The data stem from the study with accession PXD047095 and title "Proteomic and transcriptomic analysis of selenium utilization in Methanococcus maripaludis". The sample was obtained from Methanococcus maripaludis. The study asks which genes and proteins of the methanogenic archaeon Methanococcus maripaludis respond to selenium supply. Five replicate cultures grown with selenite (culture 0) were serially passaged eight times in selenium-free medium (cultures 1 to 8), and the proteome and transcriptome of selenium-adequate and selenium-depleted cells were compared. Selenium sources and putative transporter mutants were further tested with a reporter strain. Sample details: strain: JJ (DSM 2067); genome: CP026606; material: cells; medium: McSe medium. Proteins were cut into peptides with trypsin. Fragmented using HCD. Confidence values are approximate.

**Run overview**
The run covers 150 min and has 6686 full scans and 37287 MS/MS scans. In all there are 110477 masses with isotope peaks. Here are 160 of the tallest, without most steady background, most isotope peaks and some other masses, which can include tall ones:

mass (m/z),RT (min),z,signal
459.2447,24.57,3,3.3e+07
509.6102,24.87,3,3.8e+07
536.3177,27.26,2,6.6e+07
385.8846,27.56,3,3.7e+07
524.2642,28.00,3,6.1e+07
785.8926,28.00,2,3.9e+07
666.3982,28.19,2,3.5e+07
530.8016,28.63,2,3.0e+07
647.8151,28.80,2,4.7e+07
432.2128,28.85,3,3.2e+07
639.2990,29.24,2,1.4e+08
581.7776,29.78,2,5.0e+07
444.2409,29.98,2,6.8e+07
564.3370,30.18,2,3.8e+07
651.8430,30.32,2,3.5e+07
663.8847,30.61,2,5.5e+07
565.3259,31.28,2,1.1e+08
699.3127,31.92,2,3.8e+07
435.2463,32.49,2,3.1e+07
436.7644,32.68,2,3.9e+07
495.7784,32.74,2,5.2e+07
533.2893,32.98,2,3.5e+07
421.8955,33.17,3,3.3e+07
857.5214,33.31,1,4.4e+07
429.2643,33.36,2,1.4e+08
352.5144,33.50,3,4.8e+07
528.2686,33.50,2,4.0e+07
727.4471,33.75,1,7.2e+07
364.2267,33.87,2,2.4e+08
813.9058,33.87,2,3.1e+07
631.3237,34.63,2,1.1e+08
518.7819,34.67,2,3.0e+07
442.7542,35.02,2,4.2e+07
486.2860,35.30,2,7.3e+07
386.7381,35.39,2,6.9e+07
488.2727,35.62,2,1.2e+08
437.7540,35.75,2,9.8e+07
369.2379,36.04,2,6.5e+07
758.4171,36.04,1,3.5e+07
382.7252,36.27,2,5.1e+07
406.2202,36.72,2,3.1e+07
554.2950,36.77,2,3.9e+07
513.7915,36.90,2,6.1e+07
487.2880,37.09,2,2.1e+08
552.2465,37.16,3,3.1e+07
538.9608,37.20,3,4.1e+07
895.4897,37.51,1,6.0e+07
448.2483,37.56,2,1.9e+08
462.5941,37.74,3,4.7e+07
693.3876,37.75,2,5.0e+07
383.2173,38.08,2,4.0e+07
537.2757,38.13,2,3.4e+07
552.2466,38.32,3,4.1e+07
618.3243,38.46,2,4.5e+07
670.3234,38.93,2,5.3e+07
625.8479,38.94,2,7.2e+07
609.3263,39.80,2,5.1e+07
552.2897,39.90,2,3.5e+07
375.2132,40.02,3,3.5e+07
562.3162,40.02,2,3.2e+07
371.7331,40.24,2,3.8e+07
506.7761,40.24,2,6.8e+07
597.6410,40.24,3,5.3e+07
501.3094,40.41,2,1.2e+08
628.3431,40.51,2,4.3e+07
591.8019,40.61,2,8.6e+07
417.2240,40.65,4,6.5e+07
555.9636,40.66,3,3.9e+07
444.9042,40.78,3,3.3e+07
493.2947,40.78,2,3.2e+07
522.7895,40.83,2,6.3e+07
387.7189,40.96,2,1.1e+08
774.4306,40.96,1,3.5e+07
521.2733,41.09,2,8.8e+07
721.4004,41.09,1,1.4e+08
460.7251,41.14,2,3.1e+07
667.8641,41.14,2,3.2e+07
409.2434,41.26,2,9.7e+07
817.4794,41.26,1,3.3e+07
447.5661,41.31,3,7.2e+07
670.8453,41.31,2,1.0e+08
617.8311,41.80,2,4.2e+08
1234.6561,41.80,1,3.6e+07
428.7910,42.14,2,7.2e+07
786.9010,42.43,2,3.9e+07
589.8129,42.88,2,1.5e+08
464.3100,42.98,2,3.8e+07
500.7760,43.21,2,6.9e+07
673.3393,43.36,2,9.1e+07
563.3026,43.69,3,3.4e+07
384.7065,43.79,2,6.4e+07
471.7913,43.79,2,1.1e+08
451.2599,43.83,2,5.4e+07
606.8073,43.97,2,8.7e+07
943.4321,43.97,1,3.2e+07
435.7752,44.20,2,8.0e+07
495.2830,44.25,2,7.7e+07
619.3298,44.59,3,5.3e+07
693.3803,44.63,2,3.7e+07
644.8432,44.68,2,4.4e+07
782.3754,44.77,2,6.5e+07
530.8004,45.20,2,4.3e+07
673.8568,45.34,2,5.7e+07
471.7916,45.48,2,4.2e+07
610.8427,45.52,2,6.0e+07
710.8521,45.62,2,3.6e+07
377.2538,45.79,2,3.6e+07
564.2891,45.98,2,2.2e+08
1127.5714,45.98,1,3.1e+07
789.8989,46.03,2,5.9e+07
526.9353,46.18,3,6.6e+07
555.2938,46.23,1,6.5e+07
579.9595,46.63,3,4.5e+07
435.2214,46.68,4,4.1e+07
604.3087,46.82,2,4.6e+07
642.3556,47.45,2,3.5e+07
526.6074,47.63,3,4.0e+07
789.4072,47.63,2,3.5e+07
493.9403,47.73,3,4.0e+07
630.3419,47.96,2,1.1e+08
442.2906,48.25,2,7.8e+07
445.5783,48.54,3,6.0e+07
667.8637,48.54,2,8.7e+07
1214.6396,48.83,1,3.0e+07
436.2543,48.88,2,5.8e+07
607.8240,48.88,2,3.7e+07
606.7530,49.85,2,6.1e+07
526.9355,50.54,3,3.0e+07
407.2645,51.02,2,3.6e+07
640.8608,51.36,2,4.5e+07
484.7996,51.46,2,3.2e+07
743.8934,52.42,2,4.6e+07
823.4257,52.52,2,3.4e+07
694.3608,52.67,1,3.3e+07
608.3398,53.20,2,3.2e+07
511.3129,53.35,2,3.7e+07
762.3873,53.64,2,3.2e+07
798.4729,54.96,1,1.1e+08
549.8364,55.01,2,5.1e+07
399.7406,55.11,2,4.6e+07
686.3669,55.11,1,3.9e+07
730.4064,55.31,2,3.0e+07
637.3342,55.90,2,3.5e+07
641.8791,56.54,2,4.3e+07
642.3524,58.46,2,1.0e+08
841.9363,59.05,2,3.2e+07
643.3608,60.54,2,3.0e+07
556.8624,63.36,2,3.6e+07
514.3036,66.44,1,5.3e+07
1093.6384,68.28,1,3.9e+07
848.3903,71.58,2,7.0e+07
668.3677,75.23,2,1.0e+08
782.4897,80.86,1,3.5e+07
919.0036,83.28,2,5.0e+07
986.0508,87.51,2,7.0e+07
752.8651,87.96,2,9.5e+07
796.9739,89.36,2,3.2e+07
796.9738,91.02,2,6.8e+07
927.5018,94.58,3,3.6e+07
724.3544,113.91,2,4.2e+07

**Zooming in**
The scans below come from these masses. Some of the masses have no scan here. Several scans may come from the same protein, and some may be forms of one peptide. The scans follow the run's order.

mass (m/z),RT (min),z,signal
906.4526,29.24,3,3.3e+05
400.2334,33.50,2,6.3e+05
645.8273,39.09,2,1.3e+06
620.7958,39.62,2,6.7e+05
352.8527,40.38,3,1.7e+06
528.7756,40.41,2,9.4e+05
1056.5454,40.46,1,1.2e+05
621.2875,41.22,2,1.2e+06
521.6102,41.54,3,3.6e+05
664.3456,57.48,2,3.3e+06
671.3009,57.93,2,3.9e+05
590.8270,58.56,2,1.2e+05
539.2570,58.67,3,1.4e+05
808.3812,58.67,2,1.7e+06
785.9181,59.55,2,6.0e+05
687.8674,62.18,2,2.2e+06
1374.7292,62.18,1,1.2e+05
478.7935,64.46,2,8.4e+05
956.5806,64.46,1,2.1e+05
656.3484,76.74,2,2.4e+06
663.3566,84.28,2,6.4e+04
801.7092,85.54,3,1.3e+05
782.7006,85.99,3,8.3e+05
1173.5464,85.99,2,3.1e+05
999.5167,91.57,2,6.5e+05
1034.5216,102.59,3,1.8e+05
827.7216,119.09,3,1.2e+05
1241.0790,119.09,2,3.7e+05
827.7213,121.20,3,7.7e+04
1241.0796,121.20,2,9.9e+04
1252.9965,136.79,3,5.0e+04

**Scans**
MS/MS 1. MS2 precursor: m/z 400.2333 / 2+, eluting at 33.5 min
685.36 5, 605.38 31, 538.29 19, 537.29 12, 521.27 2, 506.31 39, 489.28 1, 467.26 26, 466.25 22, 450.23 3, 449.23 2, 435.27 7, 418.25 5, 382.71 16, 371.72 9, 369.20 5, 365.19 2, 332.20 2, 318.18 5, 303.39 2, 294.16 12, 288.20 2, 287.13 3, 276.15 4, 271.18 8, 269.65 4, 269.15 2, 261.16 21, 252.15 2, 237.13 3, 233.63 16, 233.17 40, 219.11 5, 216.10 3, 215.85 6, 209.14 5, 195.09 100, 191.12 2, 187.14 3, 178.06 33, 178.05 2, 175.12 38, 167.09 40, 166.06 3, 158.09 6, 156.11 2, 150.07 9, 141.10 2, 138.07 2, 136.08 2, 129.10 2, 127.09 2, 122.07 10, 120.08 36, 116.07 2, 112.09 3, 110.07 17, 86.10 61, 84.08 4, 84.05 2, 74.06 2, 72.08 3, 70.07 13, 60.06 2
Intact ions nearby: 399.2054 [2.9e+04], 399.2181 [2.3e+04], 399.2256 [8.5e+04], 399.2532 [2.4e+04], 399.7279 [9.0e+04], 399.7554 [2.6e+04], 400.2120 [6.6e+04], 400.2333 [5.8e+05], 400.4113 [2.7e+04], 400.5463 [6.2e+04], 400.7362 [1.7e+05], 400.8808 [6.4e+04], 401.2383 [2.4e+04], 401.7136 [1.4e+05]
Best match: GHVAFLR (0.99)
Protein: 3,4-dihydroxy-2-butanone 4-phosphate synthase (ribB, A0A8T4H5P0)
Ion assignments:
195.09  b2
86.10  immonium L/I
167.09  a2
233.17  FL-CO internal
506.31  y4
175.12  y1
120.08  immonium F
605.38  y5
261.16  FL internal
110.07  immonium H
294.16  b3
371.72  y6++
271.18  y2-NH3
435.27  y3
158.09  y1-NH3
209.14  HV-CO internal
418.25  y3-NH3
219.11  AF internal
318.18  VAF internal
276.15  b3-H2O
72.08  immonium V
112.09  immonium R-NH3
237.13  HV internal
288.20  y2
365.19  b4
191.12  AF-CO internal
332.20  AFL internal
489.28  y4-NH3

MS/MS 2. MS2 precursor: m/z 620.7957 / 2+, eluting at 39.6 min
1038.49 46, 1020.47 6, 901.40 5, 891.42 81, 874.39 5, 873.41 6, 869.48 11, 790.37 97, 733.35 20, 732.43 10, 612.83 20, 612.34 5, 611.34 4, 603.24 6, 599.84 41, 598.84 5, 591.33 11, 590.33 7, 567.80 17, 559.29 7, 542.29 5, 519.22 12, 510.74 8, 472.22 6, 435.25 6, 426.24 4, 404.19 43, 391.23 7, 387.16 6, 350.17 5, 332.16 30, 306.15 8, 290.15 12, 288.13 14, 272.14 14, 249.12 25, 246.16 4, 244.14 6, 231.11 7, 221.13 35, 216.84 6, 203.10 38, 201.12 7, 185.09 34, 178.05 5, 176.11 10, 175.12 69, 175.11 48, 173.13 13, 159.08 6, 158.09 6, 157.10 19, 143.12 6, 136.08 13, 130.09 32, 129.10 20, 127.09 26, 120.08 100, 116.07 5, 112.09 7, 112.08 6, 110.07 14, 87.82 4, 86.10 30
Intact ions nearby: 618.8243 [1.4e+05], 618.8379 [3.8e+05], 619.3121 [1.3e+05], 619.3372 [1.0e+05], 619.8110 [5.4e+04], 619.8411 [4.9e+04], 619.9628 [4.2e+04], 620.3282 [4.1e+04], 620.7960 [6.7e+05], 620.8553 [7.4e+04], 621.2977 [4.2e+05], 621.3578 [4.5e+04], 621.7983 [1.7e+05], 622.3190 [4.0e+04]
Best match: TTFTGITDNDR (0.99)
Protein: 3,4-dihydroxy-2-butanone 4-phosphate synthase (ribB, A0A8T4H5P0)
Ion assignments:
120.08  immonium F
790.37  y7
891.42  y8
175.12  y1
175.11  a2
1038.49  y9
404.19  y3
203.10  b2
221.13  TF-CO internal
185.09  b2-H2O
332.16  b3-H2O
86.10  immonium L/I
249.12  TF internal
733.35  y6
272.14  y2-H2O
288.13  FTG-H2O internal
519.22  y4
290.15  y2
306.15  FTG internal
510.74  y9-H2O++
231.11  TF-H2O internal
112.09  immonium R-NH3
1020.47  y9-H2O
387.16  y3-NH3
873.41  y8-H2O
159.08  TG internal
158.09  y1-NH3
603.24  y5-NH3
350.17  b3
874.39  y8-NH3

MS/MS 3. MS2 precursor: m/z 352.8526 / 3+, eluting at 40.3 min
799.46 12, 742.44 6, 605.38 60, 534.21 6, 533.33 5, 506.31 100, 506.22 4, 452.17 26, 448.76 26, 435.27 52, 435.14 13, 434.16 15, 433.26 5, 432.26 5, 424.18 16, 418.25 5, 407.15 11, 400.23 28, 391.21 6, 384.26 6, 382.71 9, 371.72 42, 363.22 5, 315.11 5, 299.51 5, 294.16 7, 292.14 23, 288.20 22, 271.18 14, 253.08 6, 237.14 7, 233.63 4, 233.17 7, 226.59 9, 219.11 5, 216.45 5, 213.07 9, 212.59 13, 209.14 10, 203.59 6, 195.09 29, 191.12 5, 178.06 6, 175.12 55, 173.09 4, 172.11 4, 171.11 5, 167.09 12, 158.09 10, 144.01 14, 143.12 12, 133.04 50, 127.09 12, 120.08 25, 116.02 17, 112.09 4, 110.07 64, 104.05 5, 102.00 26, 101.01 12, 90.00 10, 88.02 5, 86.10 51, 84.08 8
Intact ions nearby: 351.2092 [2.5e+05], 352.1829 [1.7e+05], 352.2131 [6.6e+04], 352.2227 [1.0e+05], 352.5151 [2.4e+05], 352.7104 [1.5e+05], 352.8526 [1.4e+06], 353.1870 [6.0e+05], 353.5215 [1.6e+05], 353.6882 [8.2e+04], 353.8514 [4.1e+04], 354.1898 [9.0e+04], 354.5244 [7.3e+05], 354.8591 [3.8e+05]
Compared with scan 1, this peptide measures about 257.08 Da heavier. Recurring here: scan 1's y1, y2, y3, y4, y5 and y6++. Moved by the same mass: that scan's b2 to 452.17 (b4 here).
Best match: C(cam)PGHVAFLR (0.99)
Protein: 3,4-dihydroxy-2-butanone 4-phosphate synthase (ribB, A0A8T4H5P0)
Ion assignments:
506.31  y4
110.07  immonium H
605.38  y5
175.12  y1
435.27  y3
86.10  immonium L/I
133.04  a1
371.72  y6++
195.09  GH internal
400.23  y7++
452.17  b4
448.76  y8++
120.08  immonium F
292.14  PGH internal
288.20  y2
424.18  a4
434.16  b4-H2O
271.18  y2-NH3
167.09  GH-CO internal
799.46  y7
143.12  VA-CO internal
158.09  y1-NH3
209.14  HV-CO internal
226.59  b4++
237.14  HV internal
294.16  GHV internal
742.44  y6
391.21  PGHV internal
219.11  AF internal
418.25  y3-NH3
299.51  y8+++
315.11  b3
171.11  VA internal
191.12  AF-CO internal
112.09  immonium R-NH3

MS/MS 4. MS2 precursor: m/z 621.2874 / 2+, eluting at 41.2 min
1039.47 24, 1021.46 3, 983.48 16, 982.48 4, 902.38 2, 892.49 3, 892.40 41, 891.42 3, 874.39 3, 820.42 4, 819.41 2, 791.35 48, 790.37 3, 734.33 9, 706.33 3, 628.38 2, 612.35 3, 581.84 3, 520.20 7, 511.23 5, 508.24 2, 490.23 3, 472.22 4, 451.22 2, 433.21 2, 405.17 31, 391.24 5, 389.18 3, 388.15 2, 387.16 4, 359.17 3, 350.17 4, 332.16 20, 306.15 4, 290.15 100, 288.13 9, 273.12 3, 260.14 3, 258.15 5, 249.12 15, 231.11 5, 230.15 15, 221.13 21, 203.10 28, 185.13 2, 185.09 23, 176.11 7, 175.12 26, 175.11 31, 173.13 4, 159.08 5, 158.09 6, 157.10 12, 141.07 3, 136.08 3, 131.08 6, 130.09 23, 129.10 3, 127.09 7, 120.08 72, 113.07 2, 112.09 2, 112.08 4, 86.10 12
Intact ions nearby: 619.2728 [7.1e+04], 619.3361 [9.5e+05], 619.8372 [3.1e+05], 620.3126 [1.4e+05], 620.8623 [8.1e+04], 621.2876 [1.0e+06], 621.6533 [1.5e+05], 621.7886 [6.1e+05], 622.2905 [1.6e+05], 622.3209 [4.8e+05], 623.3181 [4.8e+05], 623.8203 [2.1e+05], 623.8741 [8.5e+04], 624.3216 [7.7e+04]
Compared with scan 2, this peptide measures about 0.98 Da heavier. The peaks in common include that scan's b2, b3, y1 and y2. Moved by the same mass: scan 2's y3 to 405.17, y4 to 520.20, y6 to 734.33, y7 to 791.35, y8 to 892.40.
Best match: TTFTGITDN(deam)DR (0.99)
Protein: 3,4-dihydroxy-2-butanone 4-phosphate synthase (ribB, A0A8T4H5P0)
Ion assignments:
290.15  y2
120.08  immonium F
791.35  y7
892.40  y8
405.17  y3
175.11  a2
203.10  b2
175.12  y1
1039.47  y9
185.09  b2-H2O
221.13  TF-CO internal
332.16  b3-H2O
249.12  TF internal
86.10  immonium L/I
288.13  FTG-H2O internal
734.33  y6
520.20  y4
158.09  y1-NH3
131.08  TG-CO internal
511.23  y9-H2O++
231.11  TF-H2O internal
159.08  TG internal
306.15  FTG internal
387.16  y3-H2O
350.17  b3
141.07  TG-H2O internal
874.39  y8-H2O
1021.46  y9-H2O
273.12  y2-NH3
490.23  b5-H2O
433.21  b4-H2O
112.09  immonium R-NH3
508.24  b5
451.22  b4
388.15  y3-NH3

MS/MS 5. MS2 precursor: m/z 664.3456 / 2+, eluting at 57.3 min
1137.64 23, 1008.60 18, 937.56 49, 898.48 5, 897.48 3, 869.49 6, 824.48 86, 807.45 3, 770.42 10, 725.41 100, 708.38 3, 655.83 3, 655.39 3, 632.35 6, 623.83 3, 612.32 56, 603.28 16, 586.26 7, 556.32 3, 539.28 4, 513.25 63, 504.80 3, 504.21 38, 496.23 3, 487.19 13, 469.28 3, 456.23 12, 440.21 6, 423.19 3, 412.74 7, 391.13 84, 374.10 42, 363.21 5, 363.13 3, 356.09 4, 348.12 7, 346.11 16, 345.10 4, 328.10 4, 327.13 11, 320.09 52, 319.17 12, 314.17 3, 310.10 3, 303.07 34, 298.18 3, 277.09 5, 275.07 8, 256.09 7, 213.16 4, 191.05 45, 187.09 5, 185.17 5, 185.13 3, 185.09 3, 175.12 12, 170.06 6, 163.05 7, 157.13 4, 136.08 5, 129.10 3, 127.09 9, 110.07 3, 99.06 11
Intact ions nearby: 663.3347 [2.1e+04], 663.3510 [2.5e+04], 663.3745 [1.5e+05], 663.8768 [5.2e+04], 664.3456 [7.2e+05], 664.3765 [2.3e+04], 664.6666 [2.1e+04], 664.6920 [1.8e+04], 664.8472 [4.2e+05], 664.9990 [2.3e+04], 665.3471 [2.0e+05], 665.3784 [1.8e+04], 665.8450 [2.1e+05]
Best match: (carb)-M(ox)EALVLVGHGSR (0.90)
Protein: Sirohydrochlorin cobaltochelatase (cbiX, P61819)
Ion assignments:
725.41  y7
824.48  y8
391.13  b3
513.25  y5
612.32  y6
320.09  b2
937.56  y9
191.05  b1
504.21  b4
1137.64  y11
1008.60  y10
603.28  b5
175.12  y1
456.23  y4
319.17  y3
327.13  b3-CH4SO
256.09  b2-CH4SO
412.74  y8++
163.05  a1
632.35  prec-CH4SO++
440.21  b4-CH4SO
363.21  y7++
185.17  LV-CO internal
213.16  LV internal
539.28  b5-CH4SO
157.13  AL-CO internal
807.45  y8-NH3
469.28  y9++
708.38  y7-NH3
504.80  y10++
110.07  immonium H
185.13  AL internal
314.17  EAL internal
655.83  prec-NH3++
363.13  a3
496.23  y5-NH3

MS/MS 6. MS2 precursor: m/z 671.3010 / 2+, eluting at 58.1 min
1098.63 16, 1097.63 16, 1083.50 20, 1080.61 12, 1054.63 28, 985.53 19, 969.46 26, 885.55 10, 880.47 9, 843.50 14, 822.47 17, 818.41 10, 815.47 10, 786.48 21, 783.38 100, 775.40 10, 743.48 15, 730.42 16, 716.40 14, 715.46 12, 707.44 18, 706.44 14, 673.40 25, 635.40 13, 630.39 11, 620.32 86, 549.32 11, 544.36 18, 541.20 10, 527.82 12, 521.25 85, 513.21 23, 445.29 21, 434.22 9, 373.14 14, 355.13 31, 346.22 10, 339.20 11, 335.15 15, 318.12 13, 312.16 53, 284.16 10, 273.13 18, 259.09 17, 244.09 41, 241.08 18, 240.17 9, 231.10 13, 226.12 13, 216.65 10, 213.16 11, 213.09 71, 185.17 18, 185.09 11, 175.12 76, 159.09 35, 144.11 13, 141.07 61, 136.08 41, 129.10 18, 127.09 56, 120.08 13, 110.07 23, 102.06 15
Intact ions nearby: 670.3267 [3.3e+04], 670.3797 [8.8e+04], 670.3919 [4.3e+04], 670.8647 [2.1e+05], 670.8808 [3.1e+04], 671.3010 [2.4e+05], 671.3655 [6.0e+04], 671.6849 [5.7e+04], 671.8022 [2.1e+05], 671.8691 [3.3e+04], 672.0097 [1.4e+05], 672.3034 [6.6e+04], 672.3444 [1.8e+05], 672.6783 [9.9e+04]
Best match: EENWYVSVC(cam)R (0.99)
Protein: Probable L-tyrosine/L-aspartate decarboxylase (mfnA, A6VIC0)
Ion assignments:
783.38  y6
620.32  y5
521.25  y4
175.12  y1
136.08  immonium Y
244.09  EN internal
159.09  immonium W
355.13  b3-H2O
969.46  y7
1083.50  y8
241.08  b2-H2O
259.09  b2
335.15  y2
102.06  a1
373.14  b3
318.12  y2-NH3
231.10  a2
541.20  b4-H2O
434.22  y3

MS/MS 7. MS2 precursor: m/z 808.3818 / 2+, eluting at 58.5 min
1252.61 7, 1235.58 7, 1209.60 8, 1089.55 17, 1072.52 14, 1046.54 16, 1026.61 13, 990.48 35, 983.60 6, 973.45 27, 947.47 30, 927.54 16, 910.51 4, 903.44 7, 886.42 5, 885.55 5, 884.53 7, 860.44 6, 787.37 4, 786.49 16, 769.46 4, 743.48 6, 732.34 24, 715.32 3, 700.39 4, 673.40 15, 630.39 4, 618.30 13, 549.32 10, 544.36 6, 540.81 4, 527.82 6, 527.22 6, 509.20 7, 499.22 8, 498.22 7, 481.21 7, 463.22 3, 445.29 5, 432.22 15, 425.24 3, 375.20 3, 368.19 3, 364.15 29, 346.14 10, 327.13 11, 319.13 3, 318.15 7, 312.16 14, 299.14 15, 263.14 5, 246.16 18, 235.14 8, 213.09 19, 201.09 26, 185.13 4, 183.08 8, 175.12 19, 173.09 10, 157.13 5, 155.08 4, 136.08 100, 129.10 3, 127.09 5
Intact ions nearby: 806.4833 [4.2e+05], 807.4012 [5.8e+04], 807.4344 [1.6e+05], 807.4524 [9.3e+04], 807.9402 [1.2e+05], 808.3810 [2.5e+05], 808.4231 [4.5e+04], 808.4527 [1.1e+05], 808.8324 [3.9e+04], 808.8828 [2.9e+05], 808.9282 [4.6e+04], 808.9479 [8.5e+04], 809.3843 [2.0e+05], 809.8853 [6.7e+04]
Best match: EAYYVSK(carb)NWGEAR (0.90)
Protein: Type 2 DNA topoisomerase 6 subunit A (top6A, A0A2L1CC42)
Ion assignments:
136.08  immonium Y
990.48  y8
364.15  b3
973.45  y8-NH3
201.09  b2
732.34  y6
175.12  y1
246.16  y2
1089.55  y9
299.14  YY-CO internal
432.22  y4
1072.52  y9-NH3
618.30  y5
327.13  YY internal
346.14  b3-H2O
173.09  a2
183.08  b2-H2O
235.14  YV-CO internal
499.22  a4
509.20  b4-H2O
1252.61  y10
903.44  y7
1235.58  y10-NH3
527.22  b4
886.42  y7-NH3
263.14  YV internal
375.20  y3
715.32  y6-NH3

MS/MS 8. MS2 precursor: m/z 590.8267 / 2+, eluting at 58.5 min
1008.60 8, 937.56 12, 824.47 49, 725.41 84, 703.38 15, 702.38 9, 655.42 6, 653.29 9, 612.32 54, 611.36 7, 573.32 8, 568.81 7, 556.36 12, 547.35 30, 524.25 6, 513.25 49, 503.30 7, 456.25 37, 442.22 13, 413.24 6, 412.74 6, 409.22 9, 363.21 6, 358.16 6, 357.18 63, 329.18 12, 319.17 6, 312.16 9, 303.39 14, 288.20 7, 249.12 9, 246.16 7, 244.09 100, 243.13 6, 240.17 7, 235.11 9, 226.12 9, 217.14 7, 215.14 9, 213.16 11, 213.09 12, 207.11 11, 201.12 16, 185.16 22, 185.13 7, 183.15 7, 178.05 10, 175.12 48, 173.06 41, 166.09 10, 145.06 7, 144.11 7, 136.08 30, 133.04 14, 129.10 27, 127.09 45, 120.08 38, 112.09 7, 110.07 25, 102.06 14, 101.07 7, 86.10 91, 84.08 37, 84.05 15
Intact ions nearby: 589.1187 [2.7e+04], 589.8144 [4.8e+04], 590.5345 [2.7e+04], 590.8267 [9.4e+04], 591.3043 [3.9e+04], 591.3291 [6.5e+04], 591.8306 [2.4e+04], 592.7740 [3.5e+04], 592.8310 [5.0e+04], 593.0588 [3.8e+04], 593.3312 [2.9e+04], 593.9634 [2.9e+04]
Relative to scan 5, the neutral mass is about 147.04 Da lighter. The peaks in common include that scan's y3, y5, y6, y7++, y8, y8++, y9 and y10. Shifted by that mass: that scan's b2 to 173.06 (b1 here), b3 to 244.09 (b2 here), b4 to 357.18 (b3 here), b5 to 456.25 (b4 here).
Best match: (carb)-EALVLVGHGSR (0.90)
Protein: Sirohydrochlorin cobaltochelatase (cbiX, P61819)
Ion assignments:
244.09  b2
86.10  immonium L/I
357.18  b3
612.32  y6
824.47  y8
513.25  y5
175.12  y1
173.06  b1
456.25  b4
110.07  immonium H
185.16  LV-CO internal
84.05  immonium E-H2O
102.06  immonium E
937.56  y9
329.18  a3
213.16  LV internal
1008.60  y10
185.13  AL internal
145.06  a1
112.09  immonium R-NH3
363.21  y7++
413.24  y8++ iso1
319.17  y3
412.74  y8++

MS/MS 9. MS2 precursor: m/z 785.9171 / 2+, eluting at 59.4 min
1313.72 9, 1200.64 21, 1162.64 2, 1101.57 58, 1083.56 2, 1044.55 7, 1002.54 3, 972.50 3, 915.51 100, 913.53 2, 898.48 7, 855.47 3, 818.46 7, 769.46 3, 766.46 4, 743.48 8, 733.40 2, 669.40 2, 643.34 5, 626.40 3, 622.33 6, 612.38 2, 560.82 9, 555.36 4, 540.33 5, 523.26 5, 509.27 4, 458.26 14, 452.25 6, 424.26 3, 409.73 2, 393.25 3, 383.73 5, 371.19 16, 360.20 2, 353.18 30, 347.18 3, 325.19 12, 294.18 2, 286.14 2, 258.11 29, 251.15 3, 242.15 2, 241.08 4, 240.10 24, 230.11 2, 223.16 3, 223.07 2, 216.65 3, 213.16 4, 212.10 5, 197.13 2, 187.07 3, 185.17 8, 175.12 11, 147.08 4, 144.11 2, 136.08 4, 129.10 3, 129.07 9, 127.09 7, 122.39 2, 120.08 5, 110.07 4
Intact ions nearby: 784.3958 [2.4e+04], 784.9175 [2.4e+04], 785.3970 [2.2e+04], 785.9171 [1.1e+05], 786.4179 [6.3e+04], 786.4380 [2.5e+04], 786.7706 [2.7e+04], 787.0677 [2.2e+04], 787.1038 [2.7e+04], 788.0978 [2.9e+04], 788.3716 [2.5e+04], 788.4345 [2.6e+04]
Best match: EQLVGEPPVVYANR (0.99)
Protein: Putative HTH-type transcriptional regulatory protein MMP0678 (MMP0678, Q6LZF1)
Ion assignments:
915.51  y8
1101.57  y10
353.18  b3-H2O
258.11  b2
240.10  b2-H2O
1200.64  y11
371.19  b3
458.26  y8++
175.12  y1
1313.72  y12
185.17  LV-CO internal
1044.55  y9
818.46  y7
898.48  y8-NH3
622.33  y5
452.25  b4-H2O
523.26  y4
241.08  b2-NH3
213.16  LV internal
509.27  b5-H2O
136.08  immonium Y
187.07  GE internal
393.25  PPVV internal
1083.56  y10-H2O
230.11  a2
286.14  VGE internal
197.13  PV internal
294.18  PPV internal
409.73  y7++
360.20  y3
242.15  QL internal

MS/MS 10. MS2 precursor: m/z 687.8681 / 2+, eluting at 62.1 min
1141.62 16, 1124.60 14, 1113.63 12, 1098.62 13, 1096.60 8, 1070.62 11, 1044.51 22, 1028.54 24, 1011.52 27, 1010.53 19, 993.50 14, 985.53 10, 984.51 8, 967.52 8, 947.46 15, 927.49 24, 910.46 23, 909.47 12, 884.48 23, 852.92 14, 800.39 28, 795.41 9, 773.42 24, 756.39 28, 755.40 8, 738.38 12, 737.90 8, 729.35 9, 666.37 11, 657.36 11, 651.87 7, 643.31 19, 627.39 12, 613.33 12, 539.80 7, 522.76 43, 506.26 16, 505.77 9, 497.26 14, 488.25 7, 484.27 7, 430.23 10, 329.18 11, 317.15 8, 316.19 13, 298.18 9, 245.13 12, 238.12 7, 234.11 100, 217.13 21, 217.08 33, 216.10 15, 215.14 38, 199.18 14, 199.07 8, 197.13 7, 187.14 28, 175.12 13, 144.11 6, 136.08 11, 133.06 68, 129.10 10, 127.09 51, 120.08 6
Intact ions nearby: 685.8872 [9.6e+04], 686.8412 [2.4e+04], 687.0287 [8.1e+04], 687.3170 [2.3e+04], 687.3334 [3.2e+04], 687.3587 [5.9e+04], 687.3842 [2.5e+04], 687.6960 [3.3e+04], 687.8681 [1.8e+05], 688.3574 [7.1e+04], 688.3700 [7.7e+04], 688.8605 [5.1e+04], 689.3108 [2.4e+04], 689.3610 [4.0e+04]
Best match: ELRDELK(carb)TLTN (0.90)
Protein: GTP cyclohydrolase MptA (mptA, Q6M183)
Ion assignments:
234.11  y2
133.06  y1
215.14  a2
217.08  y2-NH3
756.39  b6
1011.52  b8-NH3
1028.54  b8
927.49  b7
910.46  b7-NH3
643.31  b5
1010.53  b8-H2O
1141.62  b9
506.26  b8-NH3++
216.10  y2-H2O
1124.60  b9-NH3
316.19  TLT internal
1113.63  a9
738.38  b6-H2O
613.33  b10-NH3++
329.18  y3-H2O
430.23  y4-H2O
298.18  TLT-H2O internal
505.77  b8-H2O++

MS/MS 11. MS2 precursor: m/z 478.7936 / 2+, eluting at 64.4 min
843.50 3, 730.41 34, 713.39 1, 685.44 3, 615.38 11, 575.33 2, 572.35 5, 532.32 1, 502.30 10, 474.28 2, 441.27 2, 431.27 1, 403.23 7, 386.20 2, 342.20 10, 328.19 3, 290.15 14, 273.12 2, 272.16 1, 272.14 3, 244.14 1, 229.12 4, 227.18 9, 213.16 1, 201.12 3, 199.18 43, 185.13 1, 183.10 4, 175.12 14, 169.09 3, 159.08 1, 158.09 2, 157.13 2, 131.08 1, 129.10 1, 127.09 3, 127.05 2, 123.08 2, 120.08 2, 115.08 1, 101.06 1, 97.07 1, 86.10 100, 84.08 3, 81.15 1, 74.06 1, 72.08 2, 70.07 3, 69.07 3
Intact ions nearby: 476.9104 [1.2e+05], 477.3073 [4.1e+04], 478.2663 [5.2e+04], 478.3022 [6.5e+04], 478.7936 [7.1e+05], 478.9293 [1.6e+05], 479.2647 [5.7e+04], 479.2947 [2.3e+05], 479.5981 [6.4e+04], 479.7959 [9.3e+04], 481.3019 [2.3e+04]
Best match: IIDIVLDR (0.99)
Protein: Sirohydrochlorin cobaltochelatase (cbiX, P61819)
Ion assignments:
86.10  immonium L/I
199.18  a2
730.41  y6
290.15  y2
175.12  y1
615.38  y5
342.20  b3
502.30  y4
227.18  b2
403.23  y3
229.12  ID internal
328.19  DIV internal
843.50  y7
272.14  y2-H2O
201.12  ID-CO internal
386.20  y3-NH3
273.12  y2-NH3
158.09  y1-NH3
72.08  immonium V
441.27  IDIV internal
713.39  y6-NH3
213.16  IV internal

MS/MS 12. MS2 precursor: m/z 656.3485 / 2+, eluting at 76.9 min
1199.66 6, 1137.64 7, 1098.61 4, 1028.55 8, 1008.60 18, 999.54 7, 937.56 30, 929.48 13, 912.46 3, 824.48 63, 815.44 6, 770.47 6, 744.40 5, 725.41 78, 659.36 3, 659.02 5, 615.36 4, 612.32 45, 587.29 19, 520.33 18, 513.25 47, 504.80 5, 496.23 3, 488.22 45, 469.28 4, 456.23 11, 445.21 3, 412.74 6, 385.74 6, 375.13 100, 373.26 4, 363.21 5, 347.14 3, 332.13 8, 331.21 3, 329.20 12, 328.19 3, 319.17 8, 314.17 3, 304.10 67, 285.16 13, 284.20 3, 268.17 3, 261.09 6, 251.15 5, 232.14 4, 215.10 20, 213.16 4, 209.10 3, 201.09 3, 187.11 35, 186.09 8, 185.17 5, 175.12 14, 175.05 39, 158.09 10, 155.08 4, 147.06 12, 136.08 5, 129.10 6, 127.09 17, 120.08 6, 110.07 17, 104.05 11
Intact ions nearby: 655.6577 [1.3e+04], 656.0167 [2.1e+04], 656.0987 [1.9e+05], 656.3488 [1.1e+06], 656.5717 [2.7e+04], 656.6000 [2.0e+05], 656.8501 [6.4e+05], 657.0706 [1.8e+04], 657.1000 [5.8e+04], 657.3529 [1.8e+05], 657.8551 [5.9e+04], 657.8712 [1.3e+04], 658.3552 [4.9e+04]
Against scan 5, the neutral mass is about 15.99 Da lighter. Recurring here: scan 5's y7++, y8, y8++, y9, y9++, y10, y10++ and y11. Shifted by that mass: that scan's b1 to 175.05, b2 to 304.10, b3 to 375.13, b4 to 488.22, b5 to 587.29.
Best match: (carb)-MEALVLVGHGSR (0.90)
Protein: Sirohydrochlorin cobaltochelatase (cbiX, P61819)
Ion assignments:
375.13  b3
725.41  y7
304.10  b2
824.48  y8
513.25  y5
488.22  b4
612.32  y6
175.05  b1
937.56  y9
587.29  b5
1008.60  y10
110.07  immonium H
175.12  y1
147.06  a1
104.05  immonium M
456.23  y4
158.09  y1-NH3
319.17  y3
1137.64  y11
412.74  y8++
185.17  LV-CO internal
363.21  y7++
504.80  y10++
469.28  y9++
213.16  LV internal
284.20  ALV internal
201.09  EA internal
314.17  EAL internal
347.14  a3
496.23  y5-NH3

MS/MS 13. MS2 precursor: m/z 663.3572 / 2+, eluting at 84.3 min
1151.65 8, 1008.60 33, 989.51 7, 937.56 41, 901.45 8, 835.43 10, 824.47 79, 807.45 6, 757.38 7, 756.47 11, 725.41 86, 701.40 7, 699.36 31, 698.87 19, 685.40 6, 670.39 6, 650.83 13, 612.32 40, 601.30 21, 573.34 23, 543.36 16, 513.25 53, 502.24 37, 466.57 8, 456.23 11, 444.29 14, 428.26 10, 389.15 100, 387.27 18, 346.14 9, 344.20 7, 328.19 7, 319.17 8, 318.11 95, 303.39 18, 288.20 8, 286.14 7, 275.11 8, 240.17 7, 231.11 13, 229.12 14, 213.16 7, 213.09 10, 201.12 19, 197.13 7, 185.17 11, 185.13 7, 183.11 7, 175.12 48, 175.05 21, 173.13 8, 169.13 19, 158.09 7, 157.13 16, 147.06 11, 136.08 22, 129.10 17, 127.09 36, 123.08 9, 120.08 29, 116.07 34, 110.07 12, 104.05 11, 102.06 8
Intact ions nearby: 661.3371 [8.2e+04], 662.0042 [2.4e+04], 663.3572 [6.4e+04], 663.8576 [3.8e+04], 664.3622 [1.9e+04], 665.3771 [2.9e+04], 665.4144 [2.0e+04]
Compared with scan 12, this peptide measures about 14.02 Da heavier. Recurring here: that scan's y3, y4, y5, y6, y7, y8, y9 and y10. Moved by the same mass: scan 12's b2 to 318.11, b3 to 389.15, b4 to 502.24, b5 to 601.30.
Best match: (cam)-MEALVLVGHGSR (0.55); ME(cam)ALVLVGHGSR (0.15)
Protein: Sirohydrochlorin cobaltochelatase (cbiX, P61819), if the peptide is right
Ion assignments (top candidate):
389.15  b3
318.11  b2
725.41  y7
824.47  y8
513.25  y5
175.12  y1
937.56  y9
612.32  y6
502.24  b4
1008.60  y10
601.30  b5
157.13  AL-CO internal
110.07  immonium H
104.05  immonium M
185.17  LV-CO internal
456.23  y4
319.17  y3
102.06  immonium E
213.16  LV internal
185.13  AL internal
158.09  y1-NH3
807.45  y8-NH3

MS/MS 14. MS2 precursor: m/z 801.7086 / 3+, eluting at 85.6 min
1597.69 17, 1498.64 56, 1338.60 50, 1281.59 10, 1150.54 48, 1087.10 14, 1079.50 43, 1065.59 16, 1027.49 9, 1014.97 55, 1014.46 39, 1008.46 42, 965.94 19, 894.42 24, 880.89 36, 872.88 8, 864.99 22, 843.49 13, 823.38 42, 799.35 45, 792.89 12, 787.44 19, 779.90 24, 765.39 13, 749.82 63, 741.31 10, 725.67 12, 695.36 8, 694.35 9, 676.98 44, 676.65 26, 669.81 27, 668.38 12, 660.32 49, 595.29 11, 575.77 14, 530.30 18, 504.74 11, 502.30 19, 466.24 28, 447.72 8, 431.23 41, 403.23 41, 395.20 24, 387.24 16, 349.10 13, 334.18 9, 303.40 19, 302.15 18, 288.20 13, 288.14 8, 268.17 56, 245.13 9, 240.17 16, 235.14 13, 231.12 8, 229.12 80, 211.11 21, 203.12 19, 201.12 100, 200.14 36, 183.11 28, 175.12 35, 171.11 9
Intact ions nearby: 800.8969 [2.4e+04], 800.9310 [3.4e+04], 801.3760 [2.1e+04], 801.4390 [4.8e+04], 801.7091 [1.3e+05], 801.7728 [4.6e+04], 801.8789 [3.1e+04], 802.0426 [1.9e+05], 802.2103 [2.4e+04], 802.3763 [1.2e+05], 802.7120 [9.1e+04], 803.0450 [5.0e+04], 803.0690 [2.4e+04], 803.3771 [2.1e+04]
Best match: EVFPGLYVC(cam)GMAANAYH(cam)AGYR (0.75)
Protein: Thiamine thiazole synthase (thi4, Q6LXJ8), if the peptide is right
Ion assignments:
201.12  a2
229.12  b2
749.82  y13++
268.17  PGL internal
1498.64  y13
1014.97  y18++ iso1
1338.60  y12
660.32  y5
1150.54  y10
799.35  y14++
676.98  y18+++ iso1
1079.50  y9
1008.46  y8
823.38  y6
431.23  PGLY internal
1014.46  y18++
880.89  y15++
175.12  y1
466.24  y4
669.81  y12++
676.65  y18+++
894.42  y7
395.20  y3
211.11  b2-H2O
965.94  y17++
530.30  PGLYV internal
302.15  FPG internal
1597.69  y14
575.77  y10++
349.10  C(cam)GM internal
725.67  y19+++
504.74  y8++
741.31  y13-NH3++
1281.59  y11
334.18  GLY internal
245.13  FP internal
171.11  GL internal
447.72  y7++

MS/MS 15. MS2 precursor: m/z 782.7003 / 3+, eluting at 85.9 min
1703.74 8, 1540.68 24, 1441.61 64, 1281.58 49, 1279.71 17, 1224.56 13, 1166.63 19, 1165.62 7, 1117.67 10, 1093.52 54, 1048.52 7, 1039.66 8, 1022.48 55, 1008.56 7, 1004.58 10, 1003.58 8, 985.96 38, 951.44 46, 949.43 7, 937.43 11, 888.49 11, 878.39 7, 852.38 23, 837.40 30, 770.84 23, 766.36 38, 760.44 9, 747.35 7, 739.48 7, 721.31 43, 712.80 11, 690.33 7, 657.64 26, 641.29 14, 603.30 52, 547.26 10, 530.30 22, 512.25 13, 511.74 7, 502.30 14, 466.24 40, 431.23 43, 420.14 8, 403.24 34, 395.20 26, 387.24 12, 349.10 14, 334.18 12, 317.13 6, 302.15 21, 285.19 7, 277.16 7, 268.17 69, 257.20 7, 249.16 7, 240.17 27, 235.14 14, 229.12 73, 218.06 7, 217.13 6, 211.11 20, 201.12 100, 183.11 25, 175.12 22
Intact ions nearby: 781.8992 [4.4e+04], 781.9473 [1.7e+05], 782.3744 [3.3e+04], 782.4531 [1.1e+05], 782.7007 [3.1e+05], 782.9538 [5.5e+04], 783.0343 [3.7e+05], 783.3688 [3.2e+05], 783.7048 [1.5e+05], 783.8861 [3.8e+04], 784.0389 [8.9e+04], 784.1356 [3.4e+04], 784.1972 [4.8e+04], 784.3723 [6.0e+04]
Best match: EVFPGLYVC(cam)GMAANAYHAGYR (0.99)
Protein: Thiamine thiazole synthase (thi4, Q6LXJ8)
Ion assignments:
201.12  a2
229.12  b2
268.17  PGL internal
1441.61  y13
1022.48  y9
1093.52  y10
603.30  y5
1281.58  y12
951.44  y8
721.31  y13++
431.23  PGLY internal
466.24  y4
985.96  y18++
766.36  y6
837.40  y7
657.64  y18+++
395.20  y3
1540.68  y14
770.84  y14++
852.38  y15++
175.12  y1
530.30  PGLYV internal
302.15  y5++
211.11  b2-H2O
349.10  C(cam)GM internal
641.29  y12++
1224.56  y11
512.25  b5-H2O
334.18  GLY internal
712.80  y13-NH3++
937.43  y17++
547.26  y10++
1703.74  y15
420.14  C(cam)GMA internal
511.74  y9++
690.33  PGLYVC(cam) internal
277.16  LY internal
218.06  C(cam)G internal
249.16  LY-CO internal
317.13  VC(cam)G internal

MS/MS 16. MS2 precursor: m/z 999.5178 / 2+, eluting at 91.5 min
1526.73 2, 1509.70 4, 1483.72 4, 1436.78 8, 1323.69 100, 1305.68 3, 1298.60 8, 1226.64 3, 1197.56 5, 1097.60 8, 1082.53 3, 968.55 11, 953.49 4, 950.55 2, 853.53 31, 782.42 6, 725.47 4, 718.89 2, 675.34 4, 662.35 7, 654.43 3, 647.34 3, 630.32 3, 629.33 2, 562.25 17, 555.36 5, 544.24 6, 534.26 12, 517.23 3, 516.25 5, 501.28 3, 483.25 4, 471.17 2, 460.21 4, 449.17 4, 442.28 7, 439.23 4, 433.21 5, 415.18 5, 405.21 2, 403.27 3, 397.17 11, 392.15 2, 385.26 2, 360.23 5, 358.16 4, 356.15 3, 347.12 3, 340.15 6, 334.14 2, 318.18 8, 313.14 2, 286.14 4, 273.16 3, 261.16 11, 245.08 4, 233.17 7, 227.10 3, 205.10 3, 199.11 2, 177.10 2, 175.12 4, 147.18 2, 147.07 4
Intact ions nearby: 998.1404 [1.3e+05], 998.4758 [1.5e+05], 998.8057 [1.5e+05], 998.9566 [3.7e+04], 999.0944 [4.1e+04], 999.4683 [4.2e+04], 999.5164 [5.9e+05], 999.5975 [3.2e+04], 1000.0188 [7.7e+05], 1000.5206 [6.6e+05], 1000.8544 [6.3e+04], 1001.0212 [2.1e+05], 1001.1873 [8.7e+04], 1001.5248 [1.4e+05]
Best match: EDLGFIPEEDGAAVIGPLR (0.99)
Protein: Type 2 DNA topoisomerase 6 subunit A (top6A, A0A2L1CC42)
Ion assignments:
1323.69  y13
853.53  y9
562.25  b5
534.26  a5
397.17  b4-H2O
261.16  FI internal
968.55  y10
318.18  LGF internal
1097.60  y11
1436.78  y14
442.28  y4
662.35  y13++
233.17  FI-CO internal
544.24  b5-H2O
340.15  b3-H2O
433.21  DLGF internal
415.18  b4
555.36  y5
286.14  DLG internal
358.16  b3
175.12  y1
725.47  y7
245.08  b2
675.34  b6
647.34  a6
356.15  PEE internal
1305.68  y13-H2O
1226.64  y12
227.10  PE internal
205.10  GF internal
654.43  y6
177.10  GF-CO internal
385.26  y3
950.55  y10-H2O
718.89  y14++
199.11  PE-CO internal
471.17  PEED internal

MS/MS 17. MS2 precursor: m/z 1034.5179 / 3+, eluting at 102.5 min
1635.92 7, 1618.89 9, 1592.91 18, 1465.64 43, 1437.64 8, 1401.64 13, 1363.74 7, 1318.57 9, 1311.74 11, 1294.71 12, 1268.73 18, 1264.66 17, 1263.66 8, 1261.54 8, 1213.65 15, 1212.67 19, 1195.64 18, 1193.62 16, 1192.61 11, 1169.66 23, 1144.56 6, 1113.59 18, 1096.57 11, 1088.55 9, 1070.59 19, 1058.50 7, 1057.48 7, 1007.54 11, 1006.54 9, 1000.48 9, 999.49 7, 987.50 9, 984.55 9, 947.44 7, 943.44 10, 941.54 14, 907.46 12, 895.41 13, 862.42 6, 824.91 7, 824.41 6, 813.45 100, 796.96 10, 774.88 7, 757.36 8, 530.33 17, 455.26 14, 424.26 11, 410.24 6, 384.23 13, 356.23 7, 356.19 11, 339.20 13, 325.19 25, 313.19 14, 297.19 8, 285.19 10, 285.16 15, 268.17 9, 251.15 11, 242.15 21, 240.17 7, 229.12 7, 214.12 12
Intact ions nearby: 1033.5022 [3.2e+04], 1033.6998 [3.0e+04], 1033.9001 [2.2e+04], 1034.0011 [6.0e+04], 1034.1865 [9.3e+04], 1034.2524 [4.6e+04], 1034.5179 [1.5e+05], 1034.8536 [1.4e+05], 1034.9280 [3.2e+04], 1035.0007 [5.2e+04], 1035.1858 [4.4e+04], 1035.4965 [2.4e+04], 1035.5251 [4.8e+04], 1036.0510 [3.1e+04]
Best match: unidentified

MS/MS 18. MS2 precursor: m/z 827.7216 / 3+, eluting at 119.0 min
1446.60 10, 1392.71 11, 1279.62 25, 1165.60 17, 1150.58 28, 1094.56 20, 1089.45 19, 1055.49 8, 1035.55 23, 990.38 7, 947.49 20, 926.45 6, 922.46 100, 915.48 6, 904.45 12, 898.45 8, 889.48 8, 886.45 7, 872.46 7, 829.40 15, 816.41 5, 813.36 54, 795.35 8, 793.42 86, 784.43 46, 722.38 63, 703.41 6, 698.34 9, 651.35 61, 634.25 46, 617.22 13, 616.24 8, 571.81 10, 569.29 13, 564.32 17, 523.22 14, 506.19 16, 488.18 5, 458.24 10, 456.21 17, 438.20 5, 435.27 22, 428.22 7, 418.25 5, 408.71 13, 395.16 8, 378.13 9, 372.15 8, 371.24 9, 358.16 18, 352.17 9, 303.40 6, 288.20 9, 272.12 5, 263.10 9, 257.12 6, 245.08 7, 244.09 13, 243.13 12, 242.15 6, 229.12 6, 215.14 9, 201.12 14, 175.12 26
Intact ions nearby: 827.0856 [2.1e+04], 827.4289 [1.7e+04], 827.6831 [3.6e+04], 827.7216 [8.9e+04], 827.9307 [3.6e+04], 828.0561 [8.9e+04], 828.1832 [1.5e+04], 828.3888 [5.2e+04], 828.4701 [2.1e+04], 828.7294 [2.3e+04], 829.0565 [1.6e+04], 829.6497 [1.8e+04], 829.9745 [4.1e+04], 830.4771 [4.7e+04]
Best match: FDDQQPSN(deam)GVIEDIEAASEFLR (0.95)
Protein: Type 2 DNA topoisomerase 6 subunit A (top6A, A0A2L1CC42)
Ion assignments:
922.46  y8
793.42  y7
722.38  y6
651.35  y5
634.25  b5
1150.58  y10
175.12  y1
1279.62  y11
1035.55  y9
435.27  y3
1089.45  b10
358.16  IED internal
564.32  y4
456.21  PSN(deam)GV internal
506.19  b4
201.12  DI-CO internal
569.29  PSN(deam)GVI internal
244.09  DQ internal
617.22  b5-NH3
243.13  IE internal
904.45  y8-H2O
1392.71  y12
1446.60  b13
288.20  y2
263.10  b2
215.14  IE-CO internal
378.13  b3
372.15  DQQ internal
616.24  b5-H2O
245.08  ED internal
990.38  b9
257.12  QQ internal
229.12  DI internal
272.12  N(deam)GV internal
488.18  b4-H2O
418.25  y3-NH3

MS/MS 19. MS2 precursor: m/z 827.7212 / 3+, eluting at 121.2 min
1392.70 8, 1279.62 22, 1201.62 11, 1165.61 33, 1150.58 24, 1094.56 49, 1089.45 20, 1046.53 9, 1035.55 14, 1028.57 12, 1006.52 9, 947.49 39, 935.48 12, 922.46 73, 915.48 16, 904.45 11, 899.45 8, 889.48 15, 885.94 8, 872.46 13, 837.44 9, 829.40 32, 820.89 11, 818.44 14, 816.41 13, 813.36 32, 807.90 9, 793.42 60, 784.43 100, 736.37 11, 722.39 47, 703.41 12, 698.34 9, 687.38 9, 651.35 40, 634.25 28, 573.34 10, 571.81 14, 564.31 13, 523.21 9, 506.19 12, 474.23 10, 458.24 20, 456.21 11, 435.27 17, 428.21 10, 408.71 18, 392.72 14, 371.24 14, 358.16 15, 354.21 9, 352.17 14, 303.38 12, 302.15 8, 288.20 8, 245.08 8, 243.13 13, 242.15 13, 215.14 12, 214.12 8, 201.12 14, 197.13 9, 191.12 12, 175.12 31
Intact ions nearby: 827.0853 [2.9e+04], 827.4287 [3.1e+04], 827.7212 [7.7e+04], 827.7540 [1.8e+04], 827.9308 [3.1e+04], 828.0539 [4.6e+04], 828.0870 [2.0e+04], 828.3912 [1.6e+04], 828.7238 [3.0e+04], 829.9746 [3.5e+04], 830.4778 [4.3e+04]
The same precursor as scan 18, but 2 min later. Recurring here: scan 18's y5, y6, y7, y8, y9, y10, y11 and y12.
Best match: FDDQQPSN(deam)GVIEDIEAASEFLR (0.95)
Protein: Type 2 DNA topoisomerase 6 subunit A (top6A, A0A2L1CC42)
Ion assignments:
922.46  y8
793.42  y7
722.39  y6
651.35  y5
175.12  y1
634.25  b5
1150.58  y10
1279.62  y11
1089.45  b10
435.27  y3
358.16  IED internal
1035.55  y9
564.31  y4
506.19  b4
904.45  y8-H2O
456.21  PSN(deam)GV internal
288.20  y2
1392.70  y12

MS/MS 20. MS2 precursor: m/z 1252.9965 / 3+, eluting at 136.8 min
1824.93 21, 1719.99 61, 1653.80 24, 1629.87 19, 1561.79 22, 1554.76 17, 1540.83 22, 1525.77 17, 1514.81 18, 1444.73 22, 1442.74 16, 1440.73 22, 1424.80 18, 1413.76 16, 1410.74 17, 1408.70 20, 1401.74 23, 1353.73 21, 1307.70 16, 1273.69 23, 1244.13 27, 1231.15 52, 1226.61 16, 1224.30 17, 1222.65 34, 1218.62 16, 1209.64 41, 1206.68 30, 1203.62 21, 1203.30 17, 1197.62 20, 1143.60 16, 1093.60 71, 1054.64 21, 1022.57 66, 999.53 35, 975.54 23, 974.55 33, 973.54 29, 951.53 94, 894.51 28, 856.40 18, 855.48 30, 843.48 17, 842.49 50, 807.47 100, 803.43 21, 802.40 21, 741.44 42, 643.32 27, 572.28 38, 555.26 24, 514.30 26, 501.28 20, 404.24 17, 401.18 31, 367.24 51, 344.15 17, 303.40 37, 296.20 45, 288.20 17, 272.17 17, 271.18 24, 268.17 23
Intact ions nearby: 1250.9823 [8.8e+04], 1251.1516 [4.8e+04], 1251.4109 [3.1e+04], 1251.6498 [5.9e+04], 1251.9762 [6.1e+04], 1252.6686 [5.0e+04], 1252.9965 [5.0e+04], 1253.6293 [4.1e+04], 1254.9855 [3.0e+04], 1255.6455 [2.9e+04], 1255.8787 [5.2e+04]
Best match: TVVLERHLSFGGGTWGGGM(ox)GFPNIVVEKPADEILR isolated at M+2 (0.50)
Protein: Thiamine thiazole synthase (thi4, Q6LXJ8), if the peptide is right
Ion assignments:
1222.65  b11-NH3
1244.13  b24++
271.18  y2-NH3
1353.73  b13
288.20  y2

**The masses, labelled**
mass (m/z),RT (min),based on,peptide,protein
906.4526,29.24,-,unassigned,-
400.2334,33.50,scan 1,GHVAFLR,ribB
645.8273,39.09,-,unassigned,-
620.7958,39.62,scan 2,TTFTGITDNDR,ribB
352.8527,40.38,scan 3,C(cam)PGHVAFLR,ribB
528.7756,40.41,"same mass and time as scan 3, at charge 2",C(cam)PGHVAFLR,ribB
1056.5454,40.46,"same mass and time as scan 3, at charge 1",C(cam)PGHVAFLR,ribB
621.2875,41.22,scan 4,TTFTGITDN(deam)DR,ribB
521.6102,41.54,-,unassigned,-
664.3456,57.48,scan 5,(carb)-M(ox)EALVLVGHGSR,cbiX
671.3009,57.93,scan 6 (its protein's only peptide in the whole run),EENWYVSVC(cam)R,mfnA (rests on one peptide)
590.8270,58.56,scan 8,(carb)-EALVLVGHGSR,cbiX
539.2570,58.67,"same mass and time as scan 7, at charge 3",EAYYVSK(carb)NWGEAR,top6A
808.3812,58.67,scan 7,EAYYVSK(carb)NWGEAR,top6A
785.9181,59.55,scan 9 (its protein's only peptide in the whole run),EQLVGEPPVVYANR,MMP0678 (rests on one peptide)
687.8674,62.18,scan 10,ELRDELK(carb)TLTN,mptA
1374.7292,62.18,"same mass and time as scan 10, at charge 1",ELRDELK(carb)TLTN,mptA
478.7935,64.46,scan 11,IIDIVLDR,cbiX
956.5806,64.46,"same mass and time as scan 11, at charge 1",IIDIVLDR,cbiX
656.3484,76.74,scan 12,(carb)-MEALVLVGHGSR,cbiX
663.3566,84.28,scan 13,(cam)-MEALVLVGHGSR (uncertain),"cbiX, if the peptide is right"
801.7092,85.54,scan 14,EVFPGLYVC(cam)GMAANAYH(cam)AGYR (uncertain),"thi4, if the peptide is right"
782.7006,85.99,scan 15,EVFPGLYVC(cam)GMAANAYHAGYR,thi4
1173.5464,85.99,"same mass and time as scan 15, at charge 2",EVFPGLYVC(cam)GMAANAYHAGYR,thi4
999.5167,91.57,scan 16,EDLGFIPEEDGAAVIGPLR,top6A
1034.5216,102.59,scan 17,unassigned,-
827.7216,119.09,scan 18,FDDQQPSN(deam)GVIEDIEAASEFLR,top6A
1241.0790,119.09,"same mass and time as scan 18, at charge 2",FDDQQPSN(deam)GVIEDIEAASEFLR,top6A
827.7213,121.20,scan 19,FDDQQPSN(deam)GVIEDIEAASEFLR,top6A
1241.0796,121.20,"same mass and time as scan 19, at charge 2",FDDQQPSN(deam)GVIEDIEAASEFLR,top6A
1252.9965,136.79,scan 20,TVVLERHLSFGGGTWGGGM(ox)GFPNIVVEKPADEILR isolated at M+2 (only a guess),"thi4, if the peptide is right"

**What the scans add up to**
- Scans 1, 2, 3 and 4: 3 peptides of 3,4-dihydroxy-2-butanone 4-phosphate synthase (ribB, A0A8T4H5P0). These scans cover residues 129-139 and 164-172 of its 247 residues.
- Scans 5, 8, 11 and 12: 3 peptides of Sirohydrochlorin cobaltochelatase (cbiX, P61819). These scans cover residues 1-12 and 133-140 of its 144 residues. Scan 13 may belong here too.
- Scans 7, 16, 18 and 19: 3 peptides of Type 2 DNA topoisomerase 6 subunit A (top6A, A0A2L1CC42). These scans cover residues 138-191 of its 408 residues.